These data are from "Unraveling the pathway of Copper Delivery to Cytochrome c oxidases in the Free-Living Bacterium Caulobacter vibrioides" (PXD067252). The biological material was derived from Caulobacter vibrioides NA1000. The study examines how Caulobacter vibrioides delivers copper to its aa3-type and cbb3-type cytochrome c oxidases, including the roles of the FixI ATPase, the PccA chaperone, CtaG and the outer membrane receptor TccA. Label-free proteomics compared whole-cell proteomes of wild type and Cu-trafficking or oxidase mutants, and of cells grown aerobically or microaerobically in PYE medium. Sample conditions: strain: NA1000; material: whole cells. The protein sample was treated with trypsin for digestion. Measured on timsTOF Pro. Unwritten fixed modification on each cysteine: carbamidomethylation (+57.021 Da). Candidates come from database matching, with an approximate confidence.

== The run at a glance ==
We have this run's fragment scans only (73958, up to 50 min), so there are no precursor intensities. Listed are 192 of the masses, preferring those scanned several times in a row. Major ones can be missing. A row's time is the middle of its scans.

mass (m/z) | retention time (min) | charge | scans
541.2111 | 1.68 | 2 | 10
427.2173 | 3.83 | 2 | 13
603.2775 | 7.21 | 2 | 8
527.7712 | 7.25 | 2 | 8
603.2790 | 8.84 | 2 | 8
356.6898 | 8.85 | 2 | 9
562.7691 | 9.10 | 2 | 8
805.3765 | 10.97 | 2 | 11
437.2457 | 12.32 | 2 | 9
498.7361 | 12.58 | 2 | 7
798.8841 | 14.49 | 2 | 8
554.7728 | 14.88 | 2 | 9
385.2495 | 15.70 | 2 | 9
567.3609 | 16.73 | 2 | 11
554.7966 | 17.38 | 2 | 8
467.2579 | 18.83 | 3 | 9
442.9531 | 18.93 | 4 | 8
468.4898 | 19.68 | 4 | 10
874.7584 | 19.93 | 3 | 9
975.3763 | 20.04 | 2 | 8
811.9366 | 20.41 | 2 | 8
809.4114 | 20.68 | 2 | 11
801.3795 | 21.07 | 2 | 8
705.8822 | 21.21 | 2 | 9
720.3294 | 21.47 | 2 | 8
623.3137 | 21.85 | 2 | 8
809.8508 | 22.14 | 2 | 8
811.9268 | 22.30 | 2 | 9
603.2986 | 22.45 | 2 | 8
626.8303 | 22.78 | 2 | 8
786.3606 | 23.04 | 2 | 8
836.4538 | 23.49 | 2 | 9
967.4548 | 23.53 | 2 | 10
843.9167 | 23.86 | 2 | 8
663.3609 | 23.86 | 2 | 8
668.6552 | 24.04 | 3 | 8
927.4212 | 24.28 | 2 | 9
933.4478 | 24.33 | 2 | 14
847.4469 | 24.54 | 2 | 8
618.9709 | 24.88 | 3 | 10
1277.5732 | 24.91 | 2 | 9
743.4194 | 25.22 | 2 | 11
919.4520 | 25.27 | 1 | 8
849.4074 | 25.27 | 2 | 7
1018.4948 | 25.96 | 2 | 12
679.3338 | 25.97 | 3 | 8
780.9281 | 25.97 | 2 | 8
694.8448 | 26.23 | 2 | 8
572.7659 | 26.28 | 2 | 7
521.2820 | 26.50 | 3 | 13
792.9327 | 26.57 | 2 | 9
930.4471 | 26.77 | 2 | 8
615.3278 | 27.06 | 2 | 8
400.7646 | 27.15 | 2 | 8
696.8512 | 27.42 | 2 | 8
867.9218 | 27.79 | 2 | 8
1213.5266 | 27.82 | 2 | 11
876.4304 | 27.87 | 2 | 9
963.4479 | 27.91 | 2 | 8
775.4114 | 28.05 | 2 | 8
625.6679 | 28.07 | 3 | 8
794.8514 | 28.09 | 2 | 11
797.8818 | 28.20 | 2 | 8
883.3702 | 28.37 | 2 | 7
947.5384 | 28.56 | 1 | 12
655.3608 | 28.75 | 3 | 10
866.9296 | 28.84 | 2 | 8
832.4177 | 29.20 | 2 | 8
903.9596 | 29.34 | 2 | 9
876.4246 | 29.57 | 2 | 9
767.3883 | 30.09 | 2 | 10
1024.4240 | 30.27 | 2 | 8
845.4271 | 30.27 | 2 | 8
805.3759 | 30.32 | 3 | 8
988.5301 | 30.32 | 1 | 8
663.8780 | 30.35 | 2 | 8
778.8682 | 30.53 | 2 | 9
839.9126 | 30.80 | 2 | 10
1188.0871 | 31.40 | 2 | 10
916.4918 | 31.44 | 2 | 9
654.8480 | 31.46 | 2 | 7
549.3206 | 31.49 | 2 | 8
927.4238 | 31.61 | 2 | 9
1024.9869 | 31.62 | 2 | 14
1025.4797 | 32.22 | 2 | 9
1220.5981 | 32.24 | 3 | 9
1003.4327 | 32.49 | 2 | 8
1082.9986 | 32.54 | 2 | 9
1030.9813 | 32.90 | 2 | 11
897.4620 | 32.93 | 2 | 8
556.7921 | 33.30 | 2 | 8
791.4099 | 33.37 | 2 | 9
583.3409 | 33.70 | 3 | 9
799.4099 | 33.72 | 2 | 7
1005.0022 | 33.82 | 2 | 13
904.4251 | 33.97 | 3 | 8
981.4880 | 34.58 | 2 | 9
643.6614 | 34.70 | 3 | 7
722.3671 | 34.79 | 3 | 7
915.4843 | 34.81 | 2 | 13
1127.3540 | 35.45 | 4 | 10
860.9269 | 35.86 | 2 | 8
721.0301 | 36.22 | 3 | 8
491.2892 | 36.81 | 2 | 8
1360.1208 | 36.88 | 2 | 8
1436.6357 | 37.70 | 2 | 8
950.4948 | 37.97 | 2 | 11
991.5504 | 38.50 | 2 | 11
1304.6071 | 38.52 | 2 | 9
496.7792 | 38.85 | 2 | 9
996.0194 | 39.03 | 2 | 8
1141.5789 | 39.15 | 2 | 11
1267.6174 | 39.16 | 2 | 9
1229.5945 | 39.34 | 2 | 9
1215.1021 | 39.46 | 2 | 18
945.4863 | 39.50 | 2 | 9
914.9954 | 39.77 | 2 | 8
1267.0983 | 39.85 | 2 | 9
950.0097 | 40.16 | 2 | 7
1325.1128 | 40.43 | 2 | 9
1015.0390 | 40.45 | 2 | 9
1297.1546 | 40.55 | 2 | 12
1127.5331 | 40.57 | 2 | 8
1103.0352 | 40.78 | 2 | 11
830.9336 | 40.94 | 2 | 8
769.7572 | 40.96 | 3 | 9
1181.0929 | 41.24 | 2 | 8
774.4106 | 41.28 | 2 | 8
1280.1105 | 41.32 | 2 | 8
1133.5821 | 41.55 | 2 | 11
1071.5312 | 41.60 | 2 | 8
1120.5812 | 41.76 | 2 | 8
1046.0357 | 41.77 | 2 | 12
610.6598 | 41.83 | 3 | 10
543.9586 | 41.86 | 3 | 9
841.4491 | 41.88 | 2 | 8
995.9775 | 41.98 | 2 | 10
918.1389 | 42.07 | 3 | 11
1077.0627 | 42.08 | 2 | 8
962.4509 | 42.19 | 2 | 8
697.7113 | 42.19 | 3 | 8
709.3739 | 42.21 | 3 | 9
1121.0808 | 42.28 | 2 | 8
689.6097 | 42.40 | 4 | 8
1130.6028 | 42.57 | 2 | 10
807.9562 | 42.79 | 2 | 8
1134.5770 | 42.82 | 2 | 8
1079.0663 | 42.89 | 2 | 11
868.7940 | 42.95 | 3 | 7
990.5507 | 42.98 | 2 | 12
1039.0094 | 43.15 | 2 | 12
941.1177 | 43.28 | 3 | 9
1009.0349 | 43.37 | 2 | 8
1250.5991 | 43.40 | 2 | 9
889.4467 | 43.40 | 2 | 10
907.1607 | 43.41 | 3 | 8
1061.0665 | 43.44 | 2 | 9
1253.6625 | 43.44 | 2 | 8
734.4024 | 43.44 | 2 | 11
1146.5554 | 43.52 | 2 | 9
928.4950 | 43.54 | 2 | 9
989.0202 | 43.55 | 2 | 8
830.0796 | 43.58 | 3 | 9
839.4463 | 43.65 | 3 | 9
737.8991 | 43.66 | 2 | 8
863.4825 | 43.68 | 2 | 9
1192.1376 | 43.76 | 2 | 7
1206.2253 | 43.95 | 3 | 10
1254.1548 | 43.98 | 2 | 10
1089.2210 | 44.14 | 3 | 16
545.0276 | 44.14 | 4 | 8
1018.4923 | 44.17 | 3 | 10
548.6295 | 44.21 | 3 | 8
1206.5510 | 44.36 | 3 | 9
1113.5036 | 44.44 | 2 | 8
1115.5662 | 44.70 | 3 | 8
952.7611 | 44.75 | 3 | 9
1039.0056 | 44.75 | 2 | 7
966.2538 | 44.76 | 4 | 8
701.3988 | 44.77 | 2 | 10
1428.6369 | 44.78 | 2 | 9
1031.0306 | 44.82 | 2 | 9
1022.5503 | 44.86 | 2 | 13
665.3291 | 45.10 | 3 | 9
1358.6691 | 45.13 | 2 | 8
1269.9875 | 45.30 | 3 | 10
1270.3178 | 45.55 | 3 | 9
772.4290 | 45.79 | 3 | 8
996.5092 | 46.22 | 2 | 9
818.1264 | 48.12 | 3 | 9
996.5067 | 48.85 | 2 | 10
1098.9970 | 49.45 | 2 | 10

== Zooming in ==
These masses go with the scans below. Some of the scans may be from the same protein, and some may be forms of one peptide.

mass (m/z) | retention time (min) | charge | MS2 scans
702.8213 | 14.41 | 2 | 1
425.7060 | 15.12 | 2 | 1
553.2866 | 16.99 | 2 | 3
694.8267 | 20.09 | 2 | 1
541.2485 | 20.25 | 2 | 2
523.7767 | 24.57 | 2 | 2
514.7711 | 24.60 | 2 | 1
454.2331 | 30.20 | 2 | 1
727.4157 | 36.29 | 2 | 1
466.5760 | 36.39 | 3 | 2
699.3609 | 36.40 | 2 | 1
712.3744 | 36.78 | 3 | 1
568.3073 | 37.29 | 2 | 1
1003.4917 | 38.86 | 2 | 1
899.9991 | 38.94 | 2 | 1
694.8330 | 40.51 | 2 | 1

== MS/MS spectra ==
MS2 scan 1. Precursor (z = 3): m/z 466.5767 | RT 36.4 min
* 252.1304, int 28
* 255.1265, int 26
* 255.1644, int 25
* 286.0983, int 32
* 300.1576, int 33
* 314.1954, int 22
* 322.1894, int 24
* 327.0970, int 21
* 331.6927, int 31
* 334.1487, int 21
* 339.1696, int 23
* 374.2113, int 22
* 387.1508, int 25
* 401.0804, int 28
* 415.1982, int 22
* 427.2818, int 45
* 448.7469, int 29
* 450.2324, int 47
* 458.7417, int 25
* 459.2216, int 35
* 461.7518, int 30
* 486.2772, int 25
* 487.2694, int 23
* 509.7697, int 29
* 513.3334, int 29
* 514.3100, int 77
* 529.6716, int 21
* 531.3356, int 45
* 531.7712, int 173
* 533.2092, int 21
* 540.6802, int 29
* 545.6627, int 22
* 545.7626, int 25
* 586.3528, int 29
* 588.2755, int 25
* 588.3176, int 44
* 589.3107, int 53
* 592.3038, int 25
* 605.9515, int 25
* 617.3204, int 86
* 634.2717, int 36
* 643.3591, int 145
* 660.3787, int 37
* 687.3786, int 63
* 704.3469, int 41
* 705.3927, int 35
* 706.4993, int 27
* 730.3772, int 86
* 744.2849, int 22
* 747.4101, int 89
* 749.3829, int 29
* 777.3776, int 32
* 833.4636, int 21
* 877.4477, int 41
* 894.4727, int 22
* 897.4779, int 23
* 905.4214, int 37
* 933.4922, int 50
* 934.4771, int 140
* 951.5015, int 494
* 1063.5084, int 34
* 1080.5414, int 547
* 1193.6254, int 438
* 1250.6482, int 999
Assigned peaks: {"531.3356": "y(4)+", "660.3787": "y(5)+ +E", "747.4101": "y(6)+ +S", "374.2113": "y(6)++", "894.4727": "y(7)+ +F", "951.5015": "y(8)+ +G", "1080.5414": "y(9)+ +E", "1193.6254": "y(10)+ +L", "1250.6482": "y(11)+ +G", "314.1954": "y(2)-NH3+", "427.2818": "y(3)-NH3+", "514.3100": "y(4)-NH3+", "730.3772": "y(6)-NH3+", "877.4477": "y(7)-NH3+", "933.4922": "y(8)-H2O+", "934.4771": "y(8)-NH3+", "1063.5084": "y(9)-NH3+", "531.7712": "y(9)-H2O++", "588.3176": "y(10)-H2O++", "617.3204": "y(11)-NH3++", "300.1576": "internal GLE"}
Sequence: FGLEGFSESLRR (confidence 99%)
Protein: 11-cis retinol dehydrogenase (CCNA_02954, A0A0H3CB30)

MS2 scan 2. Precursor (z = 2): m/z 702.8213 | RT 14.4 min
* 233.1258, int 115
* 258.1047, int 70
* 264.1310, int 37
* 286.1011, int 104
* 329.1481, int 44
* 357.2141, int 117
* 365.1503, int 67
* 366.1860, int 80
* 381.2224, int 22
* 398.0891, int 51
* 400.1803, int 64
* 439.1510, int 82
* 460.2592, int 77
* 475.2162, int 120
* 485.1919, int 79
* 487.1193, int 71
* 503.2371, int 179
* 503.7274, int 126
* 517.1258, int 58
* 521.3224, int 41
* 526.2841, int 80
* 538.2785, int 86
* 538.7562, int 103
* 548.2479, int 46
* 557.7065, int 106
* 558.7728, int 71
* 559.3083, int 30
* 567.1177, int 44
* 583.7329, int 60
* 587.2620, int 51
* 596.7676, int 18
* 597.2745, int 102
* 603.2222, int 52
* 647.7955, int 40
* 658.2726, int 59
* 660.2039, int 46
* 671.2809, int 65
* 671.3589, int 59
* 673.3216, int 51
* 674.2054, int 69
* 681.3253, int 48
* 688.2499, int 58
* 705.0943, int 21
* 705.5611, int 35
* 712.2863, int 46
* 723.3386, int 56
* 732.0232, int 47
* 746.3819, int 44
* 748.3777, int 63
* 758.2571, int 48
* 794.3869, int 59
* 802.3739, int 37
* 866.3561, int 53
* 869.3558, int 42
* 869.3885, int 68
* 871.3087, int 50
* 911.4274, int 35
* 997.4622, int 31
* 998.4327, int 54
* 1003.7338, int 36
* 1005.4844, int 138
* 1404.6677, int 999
Assigned peaks: {"723.3386": "y(7)+", "794.3869": "y(8)+ +A", "1005.4844": "y(10)+ +PN", "503.2371": "y(10)++", "538.7562": "y(11)++ +A", "258.1047": "b(3)+ +ADA", "329.1481": "b(4)+ +A", "400.1803": "b(5)+ +A"}
Sequence: ADAAAPNASSM[Oxidation]PSAK (confidence 90%)
Protein: Flagellar biosynthesis protein FlhA (flhA, Q03845)

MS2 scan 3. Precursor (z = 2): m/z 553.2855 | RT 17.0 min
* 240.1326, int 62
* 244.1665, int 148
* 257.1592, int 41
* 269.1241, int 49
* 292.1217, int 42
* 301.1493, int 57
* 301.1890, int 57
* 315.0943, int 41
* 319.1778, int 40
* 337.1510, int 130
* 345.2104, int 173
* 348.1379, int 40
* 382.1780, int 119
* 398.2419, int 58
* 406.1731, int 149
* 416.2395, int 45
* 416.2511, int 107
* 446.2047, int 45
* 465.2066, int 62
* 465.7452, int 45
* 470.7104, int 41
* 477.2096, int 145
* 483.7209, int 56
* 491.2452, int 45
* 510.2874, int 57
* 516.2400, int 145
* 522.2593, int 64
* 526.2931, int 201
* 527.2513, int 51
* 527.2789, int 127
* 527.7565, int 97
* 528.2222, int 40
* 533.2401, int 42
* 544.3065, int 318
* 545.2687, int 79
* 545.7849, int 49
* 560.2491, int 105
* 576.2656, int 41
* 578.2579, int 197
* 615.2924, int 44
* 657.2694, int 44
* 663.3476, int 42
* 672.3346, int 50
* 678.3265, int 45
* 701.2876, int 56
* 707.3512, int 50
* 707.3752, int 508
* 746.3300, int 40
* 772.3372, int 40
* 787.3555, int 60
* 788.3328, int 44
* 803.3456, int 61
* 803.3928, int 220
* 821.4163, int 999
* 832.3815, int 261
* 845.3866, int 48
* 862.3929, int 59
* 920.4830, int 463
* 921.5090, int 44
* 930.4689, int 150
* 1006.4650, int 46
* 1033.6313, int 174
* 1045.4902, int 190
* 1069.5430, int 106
Assigned peaks: {"244.1665": "y(2)+ +PK", "345.2104": "y(3)+ +T", "416.2511": "y(4)+ +A", "544.3065": "y(5)+ +Q", "707.3752": "y(6)+ +Y", "821.4163": "y(7)+ +N", "920.4830": "y(8)+ +V", "862.3929": "b(8)+", "398.2419": "y(4)-H2O+", "526.2931": "y(5)-H2O+", "527.2789": "y(5)-NH3+", "803.3928": "y(7)-H2O+", "382.1780": "b(4)-NH3+", "845.3866": "b(8)-NH3+", "257.1592": "a(3)+", "301.1493": "internal QAT", "406.1731": "internal NYQ", "477.2096": "internal NYQA"}
Sequence: ANVNYQATPK (confidence 99%)
Protein: TonB-dependent receptor (CCNA_00858, A0A0H3C6P3)

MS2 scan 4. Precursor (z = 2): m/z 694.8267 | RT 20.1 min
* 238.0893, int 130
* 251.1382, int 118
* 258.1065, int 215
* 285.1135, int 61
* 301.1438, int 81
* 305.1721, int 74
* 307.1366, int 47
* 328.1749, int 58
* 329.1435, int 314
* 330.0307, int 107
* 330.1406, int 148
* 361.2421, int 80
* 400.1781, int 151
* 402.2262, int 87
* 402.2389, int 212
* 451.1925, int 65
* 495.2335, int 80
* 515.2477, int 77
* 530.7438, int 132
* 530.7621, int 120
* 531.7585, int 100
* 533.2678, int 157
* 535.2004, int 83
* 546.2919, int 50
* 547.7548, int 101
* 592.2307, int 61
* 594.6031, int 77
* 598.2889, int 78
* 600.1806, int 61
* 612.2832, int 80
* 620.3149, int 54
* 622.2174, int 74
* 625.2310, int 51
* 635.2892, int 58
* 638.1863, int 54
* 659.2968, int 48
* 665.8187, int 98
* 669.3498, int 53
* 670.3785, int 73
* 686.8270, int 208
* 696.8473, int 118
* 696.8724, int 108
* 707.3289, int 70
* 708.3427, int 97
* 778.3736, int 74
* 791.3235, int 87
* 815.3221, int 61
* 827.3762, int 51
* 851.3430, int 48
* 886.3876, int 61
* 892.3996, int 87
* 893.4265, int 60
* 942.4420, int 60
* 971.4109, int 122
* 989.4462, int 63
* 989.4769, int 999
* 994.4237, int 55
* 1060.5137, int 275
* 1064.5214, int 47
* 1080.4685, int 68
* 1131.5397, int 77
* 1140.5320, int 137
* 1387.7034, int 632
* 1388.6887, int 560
Against scan 2, the neutral mass is about 15.99 Da lighter. Shared peaks include scan 2's b(3)+, b(4)+ and b(5)+. Shifted by that mass, divided by the ion's charge: scan 2's y(10)+ to 989.4769, y(10)++ to 495.2335, y(11)++ to 530.7621.
Assigned peaks: {"402.2389": "y(4)+", "533.2678": "y(5)+ +M", "620.3149": "y(6)+ +S", "707.3289": "y(7)+ +S", "778.3736": "y(8)+ +A", "892.3996": "y(9)+ +N", "989.4769": "y(10)+ +P", "495.2335": "y(10)++", "1060.5137": "y(11)+ +A", "530.7621": "y(11)++", "1131.5397": "y(12)+ +A", "659.2968": "y(14)++ +DA", "258.1065": "b(3)+ +ADA", "329.1435": "b(4)+ +A", "400.1781": "b(5)+ +A"}
Sequence: ADAAAPNASSMPSAK (confidence 99%)
Protein: Flagellar biosynthesis protein FlhA (flhA, Q03845)

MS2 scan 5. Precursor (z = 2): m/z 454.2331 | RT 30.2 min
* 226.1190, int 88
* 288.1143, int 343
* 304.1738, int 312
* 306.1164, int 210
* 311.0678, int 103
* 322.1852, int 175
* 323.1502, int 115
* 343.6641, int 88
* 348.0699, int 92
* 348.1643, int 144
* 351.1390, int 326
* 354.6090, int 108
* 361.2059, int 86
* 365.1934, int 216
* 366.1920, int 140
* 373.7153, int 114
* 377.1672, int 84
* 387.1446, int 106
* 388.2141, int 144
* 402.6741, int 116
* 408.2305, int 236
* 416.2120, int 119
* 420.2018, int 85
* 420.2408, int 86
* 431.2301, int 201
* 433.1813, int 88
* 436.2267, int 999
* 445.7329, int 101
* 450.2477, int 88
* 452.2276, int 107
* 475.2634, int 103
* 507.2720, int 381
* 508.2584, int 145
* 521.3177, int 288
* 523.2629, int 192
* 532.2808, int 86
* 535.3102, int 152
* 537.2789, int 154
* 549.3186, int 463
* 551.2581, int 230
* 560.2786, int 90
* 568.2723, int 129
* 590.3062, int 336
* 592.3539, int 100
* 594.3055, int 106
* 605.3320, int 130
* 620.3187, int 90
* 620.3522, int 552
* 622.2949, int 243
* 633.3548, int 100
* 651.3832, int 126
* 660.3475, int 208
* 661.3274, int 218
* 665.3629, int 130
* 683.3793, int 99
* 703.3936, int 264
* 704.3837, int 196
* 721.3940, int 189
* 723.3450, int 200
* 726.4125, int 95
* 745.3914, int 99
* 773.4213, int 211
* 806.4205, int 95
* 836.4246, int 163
Assigned peaks: none made
Sequence: none found

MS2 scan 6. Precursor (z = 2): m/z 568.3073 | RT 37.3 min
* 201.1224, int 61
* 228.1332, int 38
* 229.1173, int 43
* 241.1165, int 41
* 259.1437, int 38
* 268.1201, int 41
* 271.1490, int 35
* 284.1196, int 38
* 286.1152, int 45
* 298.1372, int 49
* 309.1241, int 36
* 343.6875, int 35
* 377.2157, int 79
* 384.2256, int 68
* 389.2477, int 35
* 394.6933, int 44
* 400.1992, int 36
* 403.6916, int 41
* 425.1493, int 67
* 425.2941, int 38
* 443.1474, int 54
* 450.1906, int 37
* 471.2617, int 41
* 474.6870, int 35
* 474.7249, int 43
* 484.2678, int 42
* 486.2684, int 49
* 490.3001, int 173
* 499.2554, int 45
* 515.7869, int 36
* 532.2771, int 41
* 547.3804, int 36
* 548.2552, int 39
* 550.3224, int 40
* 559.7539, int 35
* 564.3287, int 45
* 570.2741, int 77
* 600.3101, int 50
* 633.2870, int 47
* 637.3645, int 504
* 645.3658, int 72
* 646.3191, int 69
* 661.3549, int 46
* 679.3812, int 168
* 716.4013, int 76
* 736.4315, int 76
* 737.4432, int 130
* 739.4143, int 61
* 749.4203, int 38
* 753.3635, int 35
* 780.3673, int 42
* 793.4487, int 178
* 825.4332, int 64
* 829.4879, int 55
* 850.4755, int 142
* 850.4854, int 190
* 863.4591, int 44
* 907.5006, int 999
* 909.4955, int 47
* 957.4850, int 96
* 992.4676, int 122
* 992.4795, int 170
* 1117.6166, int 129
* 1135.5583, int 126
Assigned peaks: {"377.2157": "y(3)+ +TTR", "490.3001": "y(4)+ +L", "637.3645": "y(5)+ +F", "736.4315": "y(6)+ +V", "793.4487": "y(7)+ +G", "850.4755": "y(8)+ +G", "907.5006": "y(9)+ +G", "229.1173": "b(2)+ +DL", "499.2554": "b(6)+", "646.3191": "b(7)+ +F", "259.1437": "y(2)-NH3+", "201.1224": "a(2)+", "228.1332": "internal LGG"}
Sequence: DLGGGVFLTTR (confidence 99%)
Protein: TonB-dependent receptor (CCNA_00858, A0A0H3C6P3)

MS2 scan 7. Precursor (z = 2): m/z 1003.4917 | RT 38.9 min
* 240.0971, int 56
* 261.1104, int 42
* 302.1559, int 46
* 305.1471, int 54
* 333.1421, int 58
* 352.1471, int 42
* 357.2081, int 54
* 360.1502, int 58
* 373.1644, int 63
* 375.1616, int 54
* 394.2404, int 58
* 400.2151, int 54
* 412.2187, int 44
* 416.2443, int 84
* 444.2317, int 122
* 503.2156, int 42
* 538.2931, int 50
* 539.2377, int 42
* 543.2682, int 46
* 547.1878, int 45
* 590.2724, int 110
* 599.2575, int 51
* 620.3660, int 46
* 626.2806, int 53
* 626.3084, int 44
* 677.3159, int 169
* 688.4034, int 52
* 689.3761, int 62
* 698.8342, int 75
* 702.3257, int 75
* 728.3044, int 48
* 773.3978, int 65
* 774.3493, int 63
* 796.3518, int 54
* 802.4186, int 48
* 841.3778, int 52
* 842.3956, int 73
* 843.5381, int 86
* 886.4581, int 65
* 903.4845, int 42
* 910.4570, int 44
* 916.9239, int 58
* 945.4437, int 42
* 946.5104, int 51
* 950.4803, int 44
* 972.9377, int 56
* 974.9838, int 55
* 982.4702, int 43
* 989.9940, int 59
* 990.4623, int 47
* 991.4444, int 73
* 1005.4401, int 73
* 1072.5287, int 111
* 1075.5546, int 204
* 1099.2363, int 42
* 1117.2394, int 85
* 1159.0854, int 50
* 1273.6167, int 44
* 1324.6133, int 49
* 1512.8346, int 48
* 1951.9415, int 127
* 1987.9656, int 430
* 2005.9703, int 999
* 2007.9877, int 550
Assigned peaks: {"677.3159": "y(6)+", "903.4845": "y(8)+ +LI", "444.2317": "b(4)+", "945.4437": "b(9)+", "886.4581": "y(8)-NH3+", "728.3044": "b(7)-NH3+", "841.3778": "b(8)-NH3+"}
Sequence: QMAIDADLSTGLISQDEAK (confidence 90%)
Protein: Flagellar biosynthesis protein FlhA (flhA, Q03845)

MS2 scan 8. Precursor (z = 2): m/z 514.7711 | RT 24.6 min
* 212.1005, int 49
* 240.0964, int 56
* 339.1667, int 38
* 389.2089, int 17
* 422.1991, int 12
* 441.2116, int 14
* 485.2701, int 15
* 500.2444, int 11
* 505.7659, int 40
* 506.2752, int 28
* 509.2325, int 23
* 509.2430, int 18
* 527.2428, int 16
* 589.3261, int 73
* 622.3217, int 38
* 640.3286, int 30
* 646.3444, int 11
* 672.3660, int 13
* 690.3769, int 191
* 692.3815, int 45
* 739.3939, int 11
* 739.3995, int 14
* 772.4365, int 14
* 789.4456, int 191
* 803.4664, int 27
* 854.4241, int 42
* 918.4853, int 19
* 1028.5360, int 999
Assigned peaks: {"389.2089": "y(3)+ +VDR", "589.3261": "y(5)+ +SI", "690.3769": "y(6)+ +T", "789.4456": "y(7)+ +V", "240.0964": "b(2)+ +QE[Dehydrated]", "339.1667": "b(3)+ +V", "527.2428": "b(5)+ +TS", "640.3286": "b(6)+ +I", "739.3995": "b(7)+ +V", "854.4241": "b(8)+ +D", "485.2701": "y(4)-NH3+", "672.3660": "y(6)-H2O+", "422.1991": "b(4)-H2O+", "509.2325": "b(5)-H2O+", "622.3217": "b(6)-H2O+", "212.1005": "a(2)+", "505.7659": "precursor-H2O++", "1028.5360": "precursor+"}
Sequence: QE[Dehydrated]VTSIVDR (confidence 70%)
Protein: TonB-dependent receptor (CCNA_00858, A0A0H3C6P3), if the peptide is right

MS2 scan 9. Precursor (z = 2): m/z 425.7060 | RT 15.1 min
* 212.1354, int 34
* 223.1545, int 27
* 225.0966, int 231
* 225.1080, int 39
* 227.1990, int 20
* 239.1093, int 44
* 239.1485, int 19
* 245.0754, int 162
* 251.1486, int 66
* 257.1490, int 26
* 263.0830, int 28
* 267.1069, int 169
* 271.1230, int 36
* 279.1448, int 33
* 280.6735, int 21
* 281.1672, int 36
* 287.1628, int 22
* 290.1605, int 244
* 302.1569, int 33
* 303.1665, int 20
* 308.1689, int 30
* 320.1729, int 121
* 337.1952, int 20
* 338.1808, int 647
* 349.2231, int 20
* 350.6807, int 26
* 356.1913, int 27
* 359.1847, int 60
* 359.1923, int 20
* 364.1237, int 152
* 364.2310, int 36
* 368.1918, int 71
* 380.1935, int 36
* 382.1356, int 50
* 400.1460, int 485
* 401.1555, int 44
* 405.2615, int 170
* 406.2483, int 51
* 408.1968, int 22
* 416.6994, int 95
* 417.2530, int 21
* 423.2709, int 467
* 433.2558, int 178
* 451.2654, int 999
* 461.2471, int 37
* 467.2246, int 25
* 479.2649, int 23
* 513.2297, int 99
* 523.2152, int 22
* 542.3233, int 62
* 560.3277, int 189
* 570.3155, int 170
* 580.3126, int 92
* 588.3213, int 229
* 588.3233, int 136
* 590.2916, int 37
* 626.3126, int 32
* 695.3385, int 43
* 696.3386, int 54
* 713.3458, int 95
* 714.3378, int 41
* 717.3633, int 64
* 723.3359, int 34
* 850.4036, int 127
Assigned peaks: {"263.0830": "y(2)+ +ED", "400.1460": "y(3)+ +H", "513.2297": "y(4)+ +I", "626.3126": "y(5)+ +L", "713.3458": "y(6)+ +S", "225.0966": "b(2)+ +HS", "338.1808": "b(3)+ +L", "451.2654": "b(4)+ +I", "588.3233": "b(5)+ +H", "717.3633": "b(6)+ +E", "359.1847": "b(6)++", "245.0754": "y(2)-H2O+", "382.1356": "y(3)-H2O+", "695.3385": "y(6)-H2O+", "320.1729": "b(3)-H2O+", "433.2558": "b(4)-H2O+", "570.3155": "b(5)-H2O+", "423.2709": "a(4)+", "560.3277": "a(5)+", "416.6994": "precursor-H2O++", "850.4036": "precursor+", "223.1545": "internal IH-CO", "251.1486": "internal IH", "267.1069": "internal HE", "364.2310": "internal LIH", "380.1935": "internal IHE"}
Sequence: HSLIHED (confidence 99%)
Protein: Alpha-ketoglutarate permease (CCNA_01071, A0A0H3C6F0)

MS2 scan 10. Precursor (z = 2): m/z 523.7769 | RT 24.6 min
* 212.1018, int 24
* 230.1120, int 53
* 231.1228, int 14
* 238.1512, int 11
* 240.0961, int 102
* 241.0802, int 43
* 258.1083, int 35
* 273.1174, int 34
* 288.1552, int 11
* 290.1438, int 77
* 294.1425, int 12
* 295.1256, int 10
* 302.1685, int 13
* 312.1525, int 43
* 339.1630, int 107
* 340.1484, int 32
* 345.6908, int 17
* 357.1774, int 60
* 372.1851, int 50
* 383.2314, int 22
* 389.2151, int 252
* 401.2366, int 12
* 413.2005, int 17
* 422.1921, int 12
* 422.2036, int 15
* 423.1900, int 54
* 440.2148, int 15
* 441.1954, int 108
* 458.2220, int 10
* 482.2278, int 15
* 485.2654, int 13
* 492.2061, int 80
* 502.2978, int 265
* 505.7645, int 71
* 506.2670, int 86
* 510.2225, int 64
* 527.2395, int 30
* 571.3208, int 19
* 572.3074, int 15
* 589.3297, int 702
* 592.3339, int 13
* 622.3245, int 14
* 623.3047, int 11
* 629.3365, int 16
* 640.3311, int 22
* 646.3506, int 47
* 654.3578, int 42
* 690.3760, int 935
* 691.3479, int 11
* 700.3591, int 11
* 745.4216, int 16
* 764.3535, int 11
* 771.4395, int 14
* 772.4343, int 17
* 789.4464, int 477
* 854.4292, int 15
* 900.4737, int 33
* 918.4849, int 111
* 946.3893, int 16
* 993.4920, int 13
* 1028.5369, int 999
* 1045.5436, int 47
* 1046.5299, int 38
Assigned peaks: {"290.1438": "y(2)+ +DR", "389.2151": "y(3)+ +V", "502.2978": "y(4)+ +I", "589.3297": "y(5)+ +S", "690.3760": "y(6)+ +T", "345.6908": "y(6)++", "789.4464": "y(7)+ +V", "918.4849": "y(8)+ +E", "258.1083": "b(2)+ +QE", "357.1774": "b(3)+ +V", "458.2220": "b(4)+ +T", "273.1174": "y(2)-NH3+", "372.1851": "y(3)-NH3+", "485.2654": "y(4)-NH3+", "571.3208": "y(5)-H2O+", "572.3074": "y(5)-NH3+", "771.4395": "y(7)-H2O+", "900.4737": "y(8)-H2O+", "240.0961": "b(2)-H2O+", "241.0802": "b(2)-NH3+", "339.1630": "b(3)-H2O+", "340.1484": "b(3)-NH3+", "440.2148": "b(4)-H2O+", "441.1954": "b(4)-NH3+", "527.2395": "b(5)-H2O+", "640.3311": "b(6)-H2O+", "854.4292": "b(8)-H2O+", "230.1120": "a(2)+", "288.1552": "internal VTS", "302.1685": "internal TSI", "401.2366": "internal VTSI"}
Sequence: QEVTSIVDR (confidence 99%)
Protein: TonB-dependent receptor (CCNA_00858, A0A0H3C6P3)

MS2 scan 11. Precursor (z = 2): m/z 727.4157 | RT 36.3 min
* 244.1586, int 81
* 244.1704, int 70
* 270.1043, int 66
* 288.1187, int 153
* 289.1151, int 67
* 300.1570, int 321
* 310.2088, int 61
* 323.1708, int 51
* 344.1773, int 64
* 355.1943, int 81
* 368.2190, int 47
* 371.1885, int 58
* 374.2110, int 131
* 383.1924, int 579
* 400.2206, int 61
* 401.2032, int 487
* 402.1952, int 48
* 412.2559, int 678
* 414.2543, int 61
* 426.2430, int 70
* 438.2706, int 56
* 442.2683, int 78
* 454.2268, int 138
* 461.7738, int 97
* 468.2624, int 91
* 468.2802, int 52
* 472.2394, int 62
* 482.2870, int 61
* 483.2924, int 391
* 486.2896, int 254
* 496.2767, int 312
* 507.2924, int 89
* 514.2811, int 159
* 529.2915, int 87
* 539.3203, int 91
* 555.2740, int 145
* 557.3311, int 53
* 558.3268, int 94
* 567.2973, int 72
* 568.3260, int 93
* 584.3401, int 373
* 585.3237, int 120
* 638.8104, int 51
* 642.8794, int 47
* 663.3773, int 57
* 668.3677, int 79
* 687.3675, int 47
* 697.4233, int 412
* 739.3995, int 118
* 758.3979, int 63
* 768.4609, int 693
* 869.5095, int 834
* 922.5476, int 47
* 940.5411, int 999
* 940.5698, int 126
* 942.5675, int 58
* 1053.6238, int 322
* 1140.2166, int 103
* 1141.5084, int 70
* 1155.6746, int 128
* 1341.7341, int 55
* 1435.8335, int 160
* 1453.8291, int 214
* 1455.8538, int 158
Assigned peaks: {"412.2559": "y(4)+", "483.2924": "y(5)+ +A", "584.3401": "y(6)+ +T", "697.4233": "y(7)+ +L", "768.4609": "y(8)+ +A", "869.5095": "y(9)+ +T", "940.5411": "y(10)+ +A", "1053.6238": "y(11)+ +I", "300.1570": "b(3)+ +IGE", "401.2032": "b(4)+ +T", "585.3237": "b(6)+ +IA", "461.7738": "y(10)-H2O++", "383.1924": "b(4)-H2O+", "496.2767": "b(5)-H2O+", "668.3677": "b(7)-H2O+", "739.3995": "b(8)-H2O+", "557.3311": "a(6)+", "1453.8291": "precursor+", "288.1187": "internal GET"}
Sequence: IGETIATALTAPAPK (confidence 99%)
Protein: 11-cis retinol dehydrogenase (CCNA_02954, A0A0H3CB30)

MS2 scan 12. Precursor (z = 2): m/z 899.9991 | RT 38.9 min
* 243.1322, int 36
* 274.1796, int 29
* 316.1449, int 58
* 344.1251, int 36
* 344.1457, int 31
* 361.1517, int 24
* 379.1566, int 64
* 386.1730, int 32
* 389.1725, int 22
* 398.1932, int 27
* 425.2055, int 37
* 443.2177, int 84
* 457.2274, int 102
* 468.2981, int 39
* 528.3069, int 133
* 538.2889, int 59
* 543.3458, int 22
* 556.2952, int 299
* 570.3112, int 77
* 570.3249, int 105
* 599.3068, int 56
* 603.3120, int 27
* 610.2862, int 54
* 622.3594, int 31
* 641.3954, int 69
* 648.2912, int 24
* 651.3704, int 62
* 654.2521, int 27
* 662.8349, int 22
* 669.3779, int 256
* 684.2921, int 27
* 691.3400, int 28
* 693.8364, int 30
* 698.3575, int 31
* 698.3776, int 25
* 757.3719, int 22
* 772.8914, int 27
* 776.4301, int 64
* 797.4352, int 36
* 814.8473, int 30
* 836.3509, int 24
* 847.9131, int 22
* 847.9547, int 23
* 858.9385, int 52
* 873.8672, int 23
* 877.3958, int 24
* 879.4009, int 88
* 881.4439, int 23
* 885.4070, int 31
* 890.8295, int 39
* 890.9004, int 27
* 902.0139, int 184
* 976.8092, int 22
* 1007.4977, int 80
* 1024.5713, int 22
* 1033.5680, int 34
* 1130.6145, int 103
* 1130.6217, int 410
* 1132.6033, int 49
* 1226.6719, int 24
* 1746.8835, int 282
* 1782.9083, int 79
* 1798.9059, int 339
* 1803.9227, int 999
Assigned peaks: {"776.4301": "y(7)+", "1033.5680": "y(10)+ +GTV", "1130.6145": "y(11)+ +P", "622.3594": "y(12)++ +I", "443.2177": "b(4)+", "556.2952": "b(5)+ +L", "669.3779": "b(6)+ +I", "1226.6719": "y(12)-NH3+", "425.2055": "b(4)-H2O+", "538.2889": "b(5)-H2O+", "651.3704": "b(6)-H2O+", "528.3069": "a(5)+"}
Sequence: LVDDLIPGTVTATTVQR (confidence 90%)
Protein: Flagellar biosynthesis protein FlhA (flhA, Q03845)

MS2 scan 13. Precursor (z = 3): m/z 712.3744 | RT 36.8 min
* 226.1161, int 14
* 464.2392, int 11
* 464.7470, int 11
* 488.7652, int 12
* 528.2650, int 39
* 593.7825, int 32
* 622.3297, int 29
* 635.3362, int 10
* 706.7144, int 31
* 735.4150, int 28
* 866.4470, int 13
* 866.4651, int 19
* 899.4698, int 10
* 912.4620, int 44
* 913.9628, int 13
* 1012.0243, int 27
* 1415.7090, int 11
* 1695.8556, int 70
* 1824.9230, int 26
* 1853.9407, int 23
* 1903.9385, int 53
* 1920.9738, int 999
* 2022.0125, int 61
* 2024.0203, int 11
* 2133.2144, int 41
Assigned peaks: {"622.3297": "y(5)+", "735.4150": "y(6)+ +I", "866.4470": "y(7)+ +M", "1695.8556": "y(14)+", "912.4620": "y(15)++ +Q", "1920.9738": "y(16)+ +P", "2022.0125": "y(17)+ +T", "635.3362": "b(11)++", "899.4698": "b(16)++", "1903.9385": "y(16)-NH3+", "464.2392": "b(8)-H2O++", "226.1161": "internal PQ"}
Sequence: ITPQGYREPVQMINLGYR (confidence 90%)
Protein: TonB-dependent receptor (CCNA_00858, A0A0H3C6P3)

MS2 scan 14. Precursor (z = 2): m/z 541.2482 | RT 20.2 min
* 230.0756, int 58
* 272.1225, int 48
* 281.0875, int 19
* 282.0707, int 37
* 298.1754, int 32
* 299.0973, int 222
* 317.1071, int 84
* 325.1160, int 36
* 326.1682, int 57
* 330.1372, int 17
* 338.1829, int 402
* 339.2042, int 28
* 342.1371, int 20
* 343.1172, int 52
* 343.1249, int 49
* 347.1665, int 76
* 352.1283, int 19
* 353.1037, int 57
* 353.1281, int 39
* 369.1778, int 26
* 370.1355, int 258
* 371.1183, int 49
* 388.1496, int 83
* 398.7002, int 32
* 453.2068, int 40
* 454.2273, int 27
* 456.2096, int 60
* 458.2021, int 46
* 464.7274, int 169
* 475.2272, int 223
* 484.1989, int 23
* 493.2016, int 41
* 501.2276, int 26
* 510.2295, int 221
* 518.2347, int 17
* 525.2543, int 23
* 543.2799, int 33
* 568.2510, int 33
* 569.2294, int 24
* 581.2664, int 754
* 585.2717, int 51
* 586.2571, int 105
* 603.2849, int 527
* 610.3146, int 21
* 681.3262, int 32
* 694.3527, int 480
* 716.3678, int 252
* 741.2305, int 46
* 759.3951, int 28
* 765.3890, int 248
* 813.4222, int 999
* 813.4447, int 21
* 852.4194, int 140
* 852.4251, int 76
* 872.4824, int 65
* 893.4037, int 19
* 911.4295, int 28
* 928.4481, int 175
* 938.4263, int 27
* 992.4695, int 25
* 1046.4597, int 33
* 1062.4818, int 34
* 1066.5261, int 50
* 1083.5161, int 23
Assigned peaks: {"338.1829": "y(2)+ +YR", "453.2068": "y(3)+ +D", "510.2295": "y(4)+ +G", "581.2664": "y(5)+ +A", "694.3527": "y(6)+ +I", "765.3890": "y(7)+ +A", "852.4194": "y(8)+ +S", "230.0756": "b(2)+ +DN", "317.1071": "b(3)+ +S", "388.1496": "b(4)+ +A", "501.2276": "b(5)+ +I", "493.2016": "y(4)-NH3+", "475.2272": "y(9)-NH3++", "299.0973": "b(3)-H2O+", "370.1355": "b(4)-H2O+", "371.1183": "b(4)-NH3+", "484.1989": "b(5)-NH3+"}
Sequence: DNSAIAGDYR (confidence 99%)
Protein: TonB-dependent receptor (CCNA_00858, A0A0H3C6P3)

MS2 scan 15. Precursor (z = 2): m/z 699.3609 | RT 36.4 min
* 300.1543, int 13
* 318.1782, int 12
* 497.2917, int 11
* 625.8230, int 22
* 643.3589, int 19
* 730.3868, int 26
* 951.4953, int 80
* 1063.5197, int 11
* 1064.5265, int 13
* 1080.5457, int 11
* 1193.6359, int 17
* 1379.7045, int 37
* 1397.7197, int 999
The same neutral mass as scan 1, at another charge and at about the same time. The peaks in common include that scan's y(8)+, y(9)+ and y(10)+.
Assigned peaks: {"951.4953": "y(8)+", "1080.5457": "y(9)+ +E", "1193.6359": "y(10)+ +L", "625.8230": "y(11)++ +G", "318.1782": "b(3)+ +FGL", "643.3589": "y(5)-NH3+", "730.3868": "y(6)-NH3+", "1063.5197": "y(9)-NH3+", "1064.5265": "y(9)-NH3+ isotope"}
Sequence: FGLEGFSESLRR (confidence 90%)
Protein: 11-cis retinol dehydrogenase (CCNA_02954, A0A0H3CB30)

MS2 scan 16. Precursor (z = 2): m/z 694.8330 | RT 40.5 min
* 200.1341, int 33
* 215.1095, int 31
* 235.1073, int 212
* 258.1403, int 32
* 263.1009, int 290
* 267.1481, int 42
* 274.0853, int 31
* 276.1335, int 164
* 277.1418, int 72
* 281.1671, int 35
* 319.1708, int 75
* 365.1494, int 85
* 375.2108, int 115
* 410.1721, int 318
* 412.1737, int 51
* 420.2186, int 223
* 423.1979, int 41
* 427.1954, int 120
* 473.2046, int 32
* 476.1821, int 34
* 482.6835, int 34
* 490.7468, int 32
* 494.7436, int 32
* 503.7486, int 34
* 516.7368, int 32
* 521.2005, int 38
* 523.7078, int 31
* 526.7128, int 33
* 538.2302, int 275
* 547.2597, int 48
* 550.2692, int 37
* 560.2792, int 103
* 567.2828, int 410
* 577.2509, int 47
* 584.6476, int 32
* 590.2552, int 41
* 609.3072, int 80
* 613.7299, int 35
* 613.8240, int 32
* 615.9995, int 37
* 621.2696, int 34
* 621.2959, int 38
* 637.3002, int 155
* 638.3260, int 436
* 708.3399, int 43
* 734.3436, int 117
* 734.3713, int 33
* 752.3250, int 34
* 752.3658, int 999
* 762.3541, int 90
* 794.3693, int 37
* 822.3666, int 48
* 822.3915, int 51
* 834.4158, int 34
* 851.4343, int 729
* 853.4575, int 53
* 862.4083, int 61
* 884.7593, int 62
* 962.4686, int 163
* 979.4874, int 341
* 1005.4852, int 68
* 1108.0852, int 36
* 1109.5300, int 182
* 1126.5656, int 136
Assigned peaks: {"319.1708": "y(3)+ +SGR", "420.2186": "y(4)+ +T", "567.2828": "y(5)+ +F", "638.3260": "y(6)+ +A", "752.3658": "y(7)+ +N", "851.4343": "y(8)+ +V", "979.4874": "y(9)+ +Q", "1126.5656": "y(10)+ +F", "263.1009": "b(2)+ +DF", "410.1721": "b(3)+ +F", "538.2302": "b(4)+ +Q", "637.3002": "b(5)+ +V", "822.3666": "b(7)+ +NA", "550.2692": "y(5)-NH3+", "621.2959": "y(6)-NH3+", "734.3713": "y(7)-H2O+", "834.4158": "y(8)-NH3+", "962.4686": "y(9)-NH3+", "1109.5300": "y(10)-NH3+", "521.2005": "b(4)-NH3+", "235.1073": "a(2)+", "276.1335": "internal FQ", "423.1979": "internal FFQ"}
Sequence: DFFQVNAFTSGR (confidence 99%)
Protein: TonB-dependent receptor (CCNA_00858, A0A0H3C6P3)

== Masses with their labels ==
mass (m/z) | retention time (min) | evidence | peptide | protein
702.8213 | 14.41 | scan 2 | ADAAAPNASSM[Oxidation]PSAK | flhA
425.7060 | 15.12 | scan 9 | HSLIHED | Alpha-ketoglutarate permease (A0A0H3C6F0)
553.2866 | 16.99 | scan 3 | ANVNYQATPK | TonB-dependent receptor (A0A0H3C6P3)
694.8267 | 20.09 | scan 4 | ADAAAPNASSMPSAK | flhA
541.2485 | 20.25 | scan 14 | DNSAIAGDYR | TonB-dependent receptor (A0A0H3C6P3)
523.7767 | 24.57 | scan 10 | QEVTSIVDR | TonB-dependent receptor (A0A0H3C6P3)
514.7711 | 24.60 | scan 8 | QE[Dehydrated]VTSIVDR (uncertain) | TonB-dependent receptor (A0A0H3C6P3), if the peptide is right
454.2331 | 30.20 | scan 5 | unlabelled | -
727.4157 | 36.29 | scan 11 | IGETIATALTAPAPK | 11-cis retinol dehydrogenase (A0A0H3CB30)
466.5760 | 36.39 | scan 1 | FGLEGFSESLRR | 11-cis retinol dehydrogenase (A0A0H3CB30)
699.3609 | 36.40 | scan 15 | FGLEGFSESLRR | 11-cis retinol dehydrogenase (A0A0H3CB30)
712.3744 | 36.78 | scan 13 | ITPQGYREPVQMINLGYR | TonB-dependent receptor (A0A0H3C6P3)
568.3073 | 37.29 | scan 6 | DLGGGVFLTTR | TonB-dependent receptor (A0A0H3C6P3)
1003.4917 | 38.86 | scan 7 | QMAIDADLSTGLISQDEAK | flhA
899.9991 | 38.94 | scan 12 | LVDDLIPGTVTATTVQR | flhA
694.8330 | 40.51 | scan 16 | DFFQVNAFTSGR | TonB-dependent receptor (A0A0H3C6P3)

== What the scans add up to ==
- Scans 1, 11 and 15: 2 peptides of 11-cis retinol dehydrogenase (CCNA_02954, A0A0H3CB30). These scans cover residues 162-173 and 235-249 of its 283 residues.
- Scans 2, 4, 7 and 12: 3 peptides of Flagellar biosynthesis protein FlhA (flhA, Q03845). These scans cover residues 2-16, 169-187 and 529-545 of its 700 residues.
- Scans 3, 6, 10, 13, 14 and 16: 6 peptides of TonB-dependent receptor (CCNA_00858, A0A0H3C6P3). These scans cover residues 214-222, 307-316, 561-571, 627-648 and 650-667 of its 737 residues. Scan 8 may belong here too.